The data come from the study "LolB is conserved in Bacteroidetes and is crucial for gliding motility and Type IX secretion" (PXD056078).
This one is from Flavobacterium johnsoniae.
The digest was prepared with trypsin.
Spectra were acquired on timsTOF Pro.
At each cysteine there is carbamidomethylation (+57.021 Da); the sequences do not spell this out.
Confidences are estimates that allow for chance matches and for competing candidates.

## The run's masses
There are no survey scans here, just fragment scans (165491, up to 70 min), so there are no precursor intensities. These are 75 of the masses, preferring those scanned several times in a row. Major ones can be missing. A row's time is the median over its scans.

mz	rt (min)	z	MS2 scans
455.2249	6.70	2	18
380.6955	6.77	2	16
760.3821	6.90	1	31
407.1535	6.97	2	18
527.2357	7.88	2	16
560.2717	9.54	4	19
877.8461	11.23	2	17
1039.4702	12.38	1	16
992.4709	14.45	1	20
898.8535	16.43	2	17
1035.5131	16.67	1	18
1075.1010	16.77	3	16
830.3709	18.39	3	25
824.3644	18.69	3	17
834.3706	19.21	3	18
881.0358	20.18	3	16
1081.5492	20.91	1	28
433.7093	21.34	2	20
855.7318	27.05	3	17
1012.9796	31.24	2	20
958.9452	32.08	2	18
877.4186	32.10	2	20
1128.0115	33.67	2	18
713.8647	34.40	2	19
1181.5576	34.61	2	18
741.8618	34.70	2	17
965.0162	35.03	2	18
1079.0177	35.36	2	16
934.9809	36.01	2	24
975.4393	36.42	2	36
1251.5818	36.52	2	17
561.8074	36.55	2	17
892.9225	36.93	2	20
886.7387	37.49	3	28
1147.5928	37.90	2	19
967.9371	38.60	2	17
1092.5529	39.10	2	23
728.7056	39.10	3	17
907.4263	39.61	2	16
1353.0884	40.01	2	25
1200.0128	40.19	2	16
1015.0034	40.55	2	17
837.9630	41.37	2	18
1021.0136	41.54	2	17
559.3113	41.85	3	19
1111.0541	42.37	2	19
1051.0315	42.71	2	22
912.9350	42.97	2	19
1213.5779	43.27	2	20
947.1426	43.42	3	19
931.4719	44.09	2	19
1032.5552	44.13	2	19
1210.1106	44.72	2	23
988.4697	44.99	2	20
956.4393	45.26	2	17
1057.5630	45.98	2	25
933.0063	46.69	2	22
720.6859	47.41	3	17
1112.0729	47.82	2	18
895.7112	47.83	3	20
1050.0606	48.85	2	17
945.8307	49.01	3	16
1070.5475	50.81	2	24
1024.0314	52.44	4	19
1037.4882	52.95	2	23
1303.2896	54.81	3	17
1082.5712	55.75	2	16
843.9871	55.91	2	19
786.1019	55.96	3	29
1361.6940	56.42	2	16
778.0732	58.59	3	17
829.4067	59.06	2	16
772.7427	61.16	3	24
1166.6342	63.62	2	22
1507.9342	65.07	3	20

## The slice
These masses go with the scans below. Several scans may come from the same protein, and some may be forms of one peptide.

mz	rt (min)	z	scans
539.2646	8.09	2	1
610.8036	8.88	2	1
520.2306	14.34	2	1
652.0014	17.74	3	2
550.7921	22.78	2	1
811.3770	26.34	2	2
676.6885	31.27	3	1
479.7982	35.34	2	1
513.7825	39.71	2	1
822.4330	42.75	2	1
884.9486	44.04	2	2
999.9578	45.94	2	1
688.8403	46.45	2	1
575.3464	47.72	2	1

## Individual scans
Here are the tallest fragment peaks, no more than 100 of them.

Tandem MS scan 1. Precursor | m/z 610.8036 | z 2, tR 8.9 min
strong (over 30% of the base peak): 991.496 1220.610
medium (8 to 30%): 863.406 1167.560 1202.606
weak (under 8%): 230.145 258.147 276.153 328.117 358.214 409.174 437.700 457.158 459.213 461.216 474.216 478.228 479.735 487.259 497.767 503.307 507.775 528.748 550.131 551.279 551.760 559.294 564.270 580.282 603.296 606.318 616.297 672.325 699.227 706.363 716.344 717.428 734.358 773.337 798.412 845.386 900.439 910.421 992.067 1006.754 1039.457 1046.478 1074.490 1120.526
Fragment ions: 276.153 (y2+); 734.358 (y6+); 863.406 (y7+); 991.496 (y8+); 358.214 (b3+); 487.259 (b4+); 616.297 (b5+); 1074.490 (b9+); 258.147 (y2-H2O+); 716.344 (y6-H2O+); 845.386 (y7-H2O+); 551.279 (y9-H2O++); 551.760 (y9-NH3++); 528.748 (b9-H2O++); 1220.610 (precursor+); 459.213 (ESEL internal)
Rank 1: TQKEESELEK (99%)

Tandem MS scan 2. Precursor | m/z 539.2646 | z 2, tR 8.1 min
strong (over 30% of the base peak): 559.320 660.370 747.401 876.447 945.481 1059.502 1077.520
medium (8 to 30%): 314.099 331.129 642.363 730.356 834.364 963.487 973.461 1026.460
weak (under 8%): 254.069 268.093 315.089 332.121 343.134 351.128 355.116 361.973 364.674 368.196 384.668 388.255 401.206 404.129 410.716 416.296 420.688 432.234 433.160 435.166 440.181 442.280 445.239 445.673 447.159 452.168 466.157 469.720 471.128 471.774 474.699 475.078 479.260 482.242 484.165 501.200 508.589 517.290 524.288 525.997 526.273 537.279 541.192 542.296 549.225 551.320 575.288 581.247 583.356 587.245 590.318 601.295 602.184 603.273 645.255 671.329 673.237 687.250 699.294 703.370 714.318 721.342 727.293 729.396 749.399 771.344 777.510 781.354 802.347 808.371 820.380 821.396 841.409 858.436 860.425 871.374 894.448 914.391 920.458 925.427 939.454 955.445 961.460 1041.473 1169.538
Fragment ions: 388.255 (y3+); 559.320 (y5+); 660.370 (y6+); 747.401 (y7+); 876.447 (y8+); 963.487 (y9+); 482.242 (y9++); 331.129 (b3+); 542.296 (y5-NH3+); 642.363 (y6-H2O+); 729.396 (y7-H2O+); 858.436 (y8-H2O+); 945.481 (y9-H2O+); 314.099 (b3-NH3+); 501.200 (b5-H2O+); 673.237 (b7-NH3+); 914.391 (b9-NH3+); 1077.520 (precursor+)
Rank 1: NSESTGNLQK (99%)

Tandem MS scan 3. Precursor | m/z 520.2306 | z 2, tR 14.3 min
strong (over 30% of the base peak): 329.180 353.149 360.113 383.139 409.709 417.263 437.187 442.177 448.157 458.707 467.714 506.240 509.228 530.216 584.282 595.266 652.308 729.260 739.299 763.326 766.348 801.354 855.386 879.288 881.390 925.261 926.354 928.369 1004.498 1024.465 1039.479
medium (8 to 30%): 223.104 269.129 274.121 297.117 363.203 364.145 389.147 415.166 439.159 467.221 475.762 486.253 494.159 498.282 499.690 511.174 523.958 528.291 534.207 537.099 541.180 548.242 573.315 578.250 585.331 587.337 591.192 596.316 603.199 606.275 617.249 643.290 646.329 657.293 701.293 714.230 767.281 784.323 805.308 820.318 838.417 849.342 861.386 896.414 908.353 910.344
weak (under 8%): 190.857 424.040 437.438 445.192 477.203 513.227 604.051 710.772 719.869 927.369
Fragment ions: 766.348 (y6+); 926.354 (y7+); 274.121 (b2+); 389.147 (b3+); 908.353 (y7-H2O+); 729.260 (b6-NH3+)
Rank 1: ICDENNFK (85%)

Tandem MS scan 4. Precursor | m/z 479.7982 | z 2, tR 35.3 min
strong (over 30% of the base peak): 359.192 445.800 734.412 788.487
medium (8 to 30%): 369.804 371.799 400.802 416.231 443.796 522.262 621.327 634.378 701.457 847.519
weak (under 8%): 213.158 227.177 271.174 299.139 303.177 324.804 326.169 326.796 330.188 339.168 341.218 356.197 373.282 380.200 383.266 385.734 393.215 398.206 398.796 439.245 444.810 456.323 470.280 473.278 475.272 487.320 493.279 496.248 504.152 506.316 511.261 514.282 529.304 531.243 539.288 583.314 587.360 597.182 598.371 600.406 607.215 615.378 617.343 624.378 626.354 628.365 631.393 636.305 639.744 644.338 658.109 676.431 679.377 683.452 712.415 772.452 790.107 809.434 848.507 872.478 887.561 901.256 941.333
Fragment ions: 373.282 (y3+); 487.320 (y4+); 600.406 (y5+); 701.457 (y6+); 788.487 (y7+); 887.561 (y8+); 359.192 (b4+); 683.452 (y6-H2O+); 341.218 (LNL internal)
Rank 1: AVSTLNLLK (99%)

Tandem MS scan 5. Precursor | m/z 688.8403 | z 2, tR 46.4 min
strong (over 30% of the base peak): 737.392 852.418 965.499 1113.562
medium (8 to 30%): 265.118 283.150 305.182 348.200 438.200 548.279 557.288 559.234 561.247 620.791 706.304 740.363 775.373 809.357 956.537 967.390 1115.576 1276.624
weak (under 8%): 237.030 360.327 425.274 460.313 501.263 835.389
Fragment ions: 737.392 (y6+); 852.418 (y7+); 965.499 (y8+); 265.118 (b2+); 835.389 (y7-NH3+); 548.279 (y9-NH3++)
Rank 1: TYFLDNTDLFK (90%)

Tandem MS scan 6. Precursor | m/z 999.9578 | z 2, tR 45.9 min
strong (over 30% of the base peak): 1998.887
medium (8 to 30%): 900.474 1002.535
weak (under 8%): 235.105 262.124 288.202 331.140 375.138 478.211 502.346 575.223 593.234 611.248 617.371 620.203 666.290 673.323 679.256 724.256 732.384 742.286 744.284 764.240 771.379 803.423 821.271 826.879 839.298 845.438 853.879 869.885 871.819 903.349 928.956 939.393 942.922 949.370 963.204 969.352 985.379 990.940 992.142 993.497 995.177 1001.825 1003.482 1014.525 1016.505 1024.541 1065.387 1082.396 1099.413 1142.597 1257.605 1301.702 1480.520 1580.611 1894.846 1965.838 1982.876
Fragment ions: 288.202 (y2+); 617.371 (y5+); 732.384 (y6+); 803.423 (y7+); 900.474 (y8+); 1014.525 (y9+); 1142.597 (y10+); 1257.605 (y11+); 942.922 (y16++); 611.248 (b5+); 742.286 (b6+); 985.379 (b8+); 1099.413 (b9+); 331.140 (b3-H2O+); 478.211 (b4-H2O+); 593.234 (b5-H2O+); 839.298 (b7-H2O+); 1082.396 (b9-NH3+); 1480.520 (b13-NH3+); 1580.611 (b14-H2O+); 990.940 (precursor-H2O++); 1998.887 (precursor+)
Rank 1: NFSFDMDQNPADDTILR (90%)

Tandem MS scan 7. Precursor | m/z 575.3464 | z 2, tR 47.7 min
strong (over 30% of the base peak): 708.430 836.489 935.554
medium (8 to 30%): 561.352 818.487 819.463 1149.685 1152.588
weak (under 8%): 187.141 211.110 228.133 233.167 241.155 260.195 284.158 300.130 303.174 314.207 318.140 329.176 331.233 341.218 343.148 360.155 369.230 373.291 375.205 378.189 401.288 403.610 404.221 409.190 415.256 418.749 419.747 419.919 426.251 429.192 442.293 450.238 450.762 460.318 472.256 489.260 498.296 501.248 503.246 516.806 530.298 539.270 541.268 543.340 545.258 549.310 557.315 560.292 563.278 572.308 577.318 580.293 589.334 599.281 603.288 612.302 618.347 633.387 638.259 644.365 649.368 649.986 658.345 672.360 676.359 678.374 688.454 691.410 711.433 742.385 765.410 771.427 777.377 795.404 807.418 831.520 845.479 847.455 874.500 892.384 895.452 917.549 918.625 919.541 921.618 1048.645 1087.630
Fragment ions: 260.195 (y2+); 460.318 (y4+); 561.352 (y5+); 708.430 (y6+); 836.489 (y7+); 418.749 (y7++); 935.554 (y8+); 1048.645 (y9+); 314.207 (b3+); 589.334 (b5+); 543.340 (y5-H2O+); 691.410 (y6-NH3+); 818.487 (y7-H2O+); 819.463 (y7-NH3+); 917.549 (y8-H2O+); 572.308 (b5-NH3+); 672.360 (b6-H2O+); 187.141 (a2+); 1149.685 (precursor+); 228.133 (VQ internal); 341.218 (LVQ internal); 375.205 (VQF internal); 415.256 (TSLL internal)
Rank 1: TLVQFTSLLK (99%)

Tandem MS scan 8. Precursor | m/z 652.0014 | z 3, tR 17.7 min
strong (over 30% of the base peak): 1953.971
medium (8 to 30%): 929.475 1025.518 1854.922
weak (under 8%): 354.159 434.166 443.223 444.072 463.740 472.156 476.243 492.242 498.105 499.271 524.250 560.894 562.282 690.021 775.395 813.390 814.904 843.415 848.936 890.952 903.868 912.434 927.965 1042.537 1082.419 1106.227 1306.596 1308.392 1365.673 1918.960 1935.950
Fragment ions: 476.243 (y5+); 929.475 (y9+); 1042.537 (y10+); 1854.922 (y18+); 927.965 (y18++); 775.395 (b8+); 912.434 (b9+); 1025.518 (b10+); 1365.673 (b13+); 890.952 (y17-NH3++)
Rank 1: VGLGSHSHHLPNELSGGQK (90%)

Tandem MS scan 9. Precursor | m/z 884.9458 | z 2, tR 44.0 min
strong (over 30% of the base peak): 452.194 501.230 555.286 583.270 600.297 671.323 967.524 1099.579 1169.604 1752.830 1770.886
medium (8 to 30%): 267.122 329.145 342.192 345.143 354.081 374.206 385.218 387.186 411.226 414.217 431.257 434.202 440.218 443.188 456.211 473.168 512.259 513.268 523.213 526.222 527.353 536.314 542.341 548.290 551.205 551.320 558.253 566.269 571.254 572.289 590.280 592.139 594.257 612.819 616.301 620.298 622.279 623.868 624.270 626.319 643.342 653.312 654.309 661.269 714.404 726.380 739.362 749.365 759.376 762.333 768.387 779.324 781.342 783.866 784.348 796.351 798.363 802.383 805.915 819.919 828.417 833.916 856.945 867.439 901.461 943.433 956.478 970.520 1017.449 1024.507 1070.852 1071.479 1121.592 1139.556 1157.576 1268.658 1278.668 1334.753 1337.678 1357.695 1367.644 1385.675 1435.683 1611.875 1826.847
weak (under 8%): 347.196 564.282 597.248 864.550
Fragment ions: 431.257 (y4+); 967.524 (y8+); 1169.604 (y10+); 1268.658 (y11+); 749.365 (y13++); 805.915 (y14++); 387.186 (b4+); 501.230 (b5+); 600.297 (b6+); 671.323 (b7+); 802.383 (b8+); 626.319 (y11-NH3++); 583.270 (b6-NH3+); 654.309 (b7-NH3+); 1157.576 (b11-H2O+); 643.342 (a7+); 329.145 (DNV internal); 374.206 (PLY internal); 440.218 (LYY internal)
Rank 1: SALDNVAMPLYYQGVK (99%)

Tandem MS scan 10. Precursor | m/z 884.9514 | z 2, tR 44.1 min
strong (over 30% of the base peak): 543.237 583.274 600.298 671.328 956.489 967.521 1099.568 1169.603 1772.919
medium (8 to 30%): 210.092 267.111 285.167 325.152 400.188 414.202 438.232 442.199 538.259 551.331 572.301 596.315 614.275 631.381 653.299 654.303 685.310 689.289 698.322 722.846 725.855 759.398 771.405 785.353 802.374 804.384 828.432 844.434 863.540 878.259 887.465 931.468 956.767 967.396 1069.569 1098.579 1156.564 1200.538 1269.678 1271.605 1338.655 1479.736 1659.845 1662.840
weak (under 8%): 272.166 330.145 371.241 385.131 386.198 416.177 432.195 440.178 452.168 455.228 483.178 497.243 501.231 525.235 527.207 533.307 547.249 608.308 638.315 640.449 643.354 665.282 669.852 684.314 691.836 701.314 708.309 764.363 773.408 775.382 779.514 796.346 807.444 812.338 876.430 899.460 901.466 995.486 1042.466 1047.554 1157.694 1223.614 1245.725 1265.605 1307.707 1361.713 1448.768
The same precursor as scan 9 and at about the same time. Recurring here: scan 9's b5+, b6+, b7+, b8+, y8+ and y10+.
Fragment ions: 967.521 (y8+); 1098.579 (y9+); 1169.603 (y10+); 501.231 (b5+); 600.298 (b6+); 671.328 (b7+); 802.374 (b8+); 1338.655 (b12+); 1479.736 (y13-H2O+); 583.274 (b6-NH3+); 654.303 (b7-NH3+); 785.353 (b8-NH3+); 995.486 (b10-NH3+); 572.301 (a6+); 876.430 (precursor-NH3++)
Rank 1: SALDNVAMPLYYQGVK (90%)
Probably co-isolated: ADNLEASLGAGGYFLGSK (2+), giving 543.237 (b5+); 614.275 (b6+); 701.314 (b7+); 771.405 (y7+); 899.460 (y9+); 956.489 (y10+); 1069.569 (y11+)

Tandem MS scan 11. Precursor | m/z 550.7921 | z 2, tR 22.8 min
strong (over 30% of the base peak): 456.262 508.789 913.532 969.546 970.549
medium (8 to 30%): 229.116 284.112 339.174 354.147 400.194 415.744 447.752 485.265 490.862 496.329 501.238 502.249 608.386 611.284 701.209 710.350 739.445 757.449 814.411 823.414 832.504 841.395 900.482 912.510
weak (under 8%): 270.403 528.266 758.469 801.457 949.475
Fragment ions: 496.329 (y4+); 969.546 (y9+); 841.395 (b8+)
Rank 1: MGSSELHVLK (90%)

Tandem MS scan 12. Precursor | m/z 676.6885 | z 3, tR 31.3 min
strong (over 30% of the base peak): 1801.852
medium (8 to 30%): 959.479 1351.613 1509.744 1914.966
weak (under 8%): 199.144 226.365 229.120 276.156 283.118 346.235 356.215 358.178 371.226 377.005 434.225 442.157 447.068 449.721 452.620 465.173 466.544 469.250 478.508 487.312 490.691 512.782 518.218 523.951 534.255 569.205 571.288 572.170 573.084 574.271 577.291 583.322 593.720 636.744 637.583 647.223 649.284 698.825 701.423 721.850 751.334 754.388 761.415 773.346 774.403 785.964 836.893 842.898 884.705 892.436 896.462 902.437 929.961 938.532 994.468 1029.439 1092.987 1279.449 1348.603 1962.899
Fragment ions: 276.156 (y2+); 469.250 (y7++); 577.291 (y9++); 698.825 (y11++); 1509.744 (y12+); 836.893 (y13++); 1801.852 (y14+); 1914.966 (y15+); 356.215 (b3+); 892.436 (y14-H2O++); 534.255 (EKEF internal)
Rank 1: IIEYINESEKEFEKEK (90%)

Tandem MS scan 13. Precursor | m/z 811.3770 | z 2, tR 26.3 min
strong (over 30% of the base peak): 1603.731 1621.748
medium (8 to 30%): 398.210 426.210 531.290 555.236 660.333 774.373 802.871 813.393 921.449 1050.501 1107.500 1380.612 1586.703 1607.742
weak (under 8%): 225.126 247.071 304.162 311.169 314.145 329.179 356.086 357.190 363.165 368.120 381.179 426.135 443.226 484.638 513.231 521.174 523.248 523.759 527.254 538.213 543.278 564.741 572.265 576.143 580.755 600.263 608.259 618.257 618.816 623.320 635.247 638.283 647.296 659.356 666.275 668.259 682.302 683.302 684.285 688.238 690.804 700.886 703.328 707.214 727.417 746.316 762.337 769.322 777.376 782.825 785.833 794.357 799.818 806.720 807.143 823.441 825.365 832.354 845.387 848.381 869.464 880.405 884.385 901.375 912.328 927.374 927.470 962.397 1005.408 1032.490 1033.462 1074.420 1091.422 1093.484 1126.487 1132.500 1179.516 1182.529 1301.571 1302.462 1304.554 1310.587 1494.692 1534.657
Fragment ions: 304.162 (y2+); 531.290 (y4+); 660.333 (y5+); 774.373 (y6+); 921.449 (y7+); 1050.501 (y8+); 1179.516 (y9+); 647.296 (y10++); 1380.612 (y11+); 690.804 (y11++); 329.179 (b3+); 443.226 (b4+); 572.265 (b5+); 848.381 (b7+); 1032.490 (y8-H2O+); 1033.462 (y8-NH3+); 638.283 (y10-H2O++); 682.302 (y11-NH3++); 225.126 (b2-NH3+); 311.169 (b3-H2O+); 555.236 (b5-NH3+); 683.302 (b6-H2O+); 684.285 (b6-NH3+); 1074.420 (b9-NH3+); 1301.571 (b11-NH3+); 802.871 (precursor-NH3++); 1621.748 (precursor+)
Rank 1: QLSNEEFNENIER (99%)

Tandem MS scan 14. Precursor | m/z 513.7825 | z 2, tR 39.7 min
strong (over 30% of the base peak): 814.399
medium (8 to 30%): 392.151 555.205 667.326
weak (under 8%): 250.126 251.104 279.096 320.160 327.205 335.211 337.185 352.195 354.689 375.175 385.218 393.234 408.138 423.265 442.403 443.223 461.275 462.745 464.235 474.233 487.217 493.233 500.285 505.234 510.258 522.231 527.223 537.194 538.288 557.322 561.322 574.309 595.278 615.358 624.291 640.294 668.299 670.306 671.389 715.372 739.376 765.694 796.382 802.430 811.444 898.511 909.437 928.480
Fragment ions: 423.265 (y3+); 538.288 (y4+); 667.326 (y5+); 814.399 (y6+); 796.382 (y6-H2O+); 251.104 (DY-CO internal); 279.096 (DY internal); 408.138 (EDY internal); 555.205 (FEDY internal)
Rank 1: VIFEDYLK (70%)

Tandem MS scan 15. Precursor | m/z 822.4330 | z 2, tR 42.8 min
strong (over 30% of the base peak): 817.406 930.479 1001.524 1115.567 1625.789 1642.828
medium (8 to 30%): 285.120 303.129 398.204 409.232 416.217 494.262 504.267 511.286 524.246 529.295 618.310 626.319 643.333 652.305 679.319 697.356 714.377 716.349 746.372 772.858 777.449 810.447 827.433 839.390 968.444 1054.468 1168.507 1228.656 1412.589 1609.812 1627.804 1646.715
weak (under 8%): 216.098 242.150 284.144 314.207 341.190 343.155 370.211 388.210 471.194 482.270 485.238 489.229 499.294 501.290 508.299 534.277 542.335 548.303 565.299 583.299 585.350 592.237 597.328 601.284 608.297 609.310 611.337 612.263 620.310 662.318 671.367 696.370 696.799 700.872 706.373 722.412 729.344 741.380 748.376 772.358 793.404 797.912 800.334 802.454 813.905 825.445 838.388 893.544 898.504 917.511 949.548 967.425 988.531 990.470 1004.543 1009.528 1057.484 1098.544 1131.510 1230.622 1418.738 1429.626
Fragment ions: 504.267 (y4+); 618.310 (y5+); 746.372 (y6+); 817.406 (y7+); 930.479 (y8+); 1001.524 (y9+); 1115.567 (y10+); 1228.656 (y11+); 671.367 (y12++); 216.098 (b2+); 303.129 (b3+); 416.217 (b4+); 529.295 (b5+); 643.333 (b6+); 714.377 (b7+); 898.504 (b9+); 601.284 (y5-NH3+); 729.344 (y6-NH3+); 1098.544 (y10-NH3+); 706.373 (y13-NH3++); 285.120 (b3-H2O+); 398.204 (b4-H2O+); 511.286 (b5-H2O+); 626.319 (b6-NH3+); 696.370 (b7-H2O+); 697.356 (b7-NH3+); 810.447 (b8-NH3+); 1009.528 (b10-NH3+); 314.207 (SLL internal); 370.211 (NAIA internal)
Rank 1: TNSLLNAIAQNDLEK (99%)
Probably co-isolated: VLGGFNSEWQDFSR (2+), giving 524.246 (y4+); 652.305 (y5+); 838.388 (y6+); 967.425 (y7+); 990.470 (b9+); 1168.507 (y9+)

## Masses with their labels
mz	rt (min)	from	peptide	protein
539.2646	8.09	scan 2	NSESTGNLQK	KAP P-loop domain protein (A5FDT3)
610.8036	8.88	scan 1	TQKEESELEK	KAP P-loop domain protein (A5FDT3)
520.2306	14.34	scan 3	ICDENNFK	KAP P-loop domain protein (A5FDT3)
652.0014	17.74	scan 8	VGLGSHSHHLPNELSGGQK	Macrolide ABC transporter ATP-binding protein (A0A1J7C831)
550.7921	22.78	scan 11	MGSSELHVLK	Macrolide ABC transporter ATP-binding protein (A0A1J7C831)
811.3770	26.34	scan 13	QLSNEEFNENIER	KAP P-loop domain protein (A5FDT3)
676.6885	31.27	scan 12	IIEYINESEKEFEKEK	KAP P-loop domain protein (A5FDT3)
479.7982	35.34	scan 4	AVSTLNLLK	KAP P-loop domain protein (A5FDT3)
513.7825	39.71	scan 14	VIFEDYLK (uncertain)	KAP P-loop domain protein (A5FDT3), if the peptide is right
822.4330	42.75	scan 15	TNSLLNAIAQNDLEK	KAP P-loop domain protein (A5FDT3)
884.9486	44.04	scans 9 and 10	SALDNVAMPLYYQGVK	Macrolide ABC transporter ATP-binding protein (A0A1J7C831)
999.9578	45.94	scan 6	NFSFDMDQNPADDTILR	KAP P-loop domain protein (A5FDT3)
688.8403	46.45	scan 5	TYFLDNTDLFK	KAP P-loop domain protein (A5FDT3)
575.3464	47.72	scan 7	TLVQFTSLLK	KAP P-loop domain protein (A5FDT3)

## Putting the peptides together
- Scans 1, 2, 3, 4, 5, 6, 7, 12, 13 and 15: 10 peptides of KAP P-loop domain protein (Fjoh_3630, A5FDT3). These scans cover residues 44-51, 86-94, 317-326, 388-400, 461-477, 480-510, 544-553, 563-573 and 581-590 of its 608 residues. Scan 14 may belong here too.
- Scans 8, 9, 10 and 11: 3 peptides of Macrolide ABC transporter ATP-binding protein (BKM63_09330, A0A1J7C831). These scans cover residues 13-22, 99-114 and 129-147 of its 233 residues.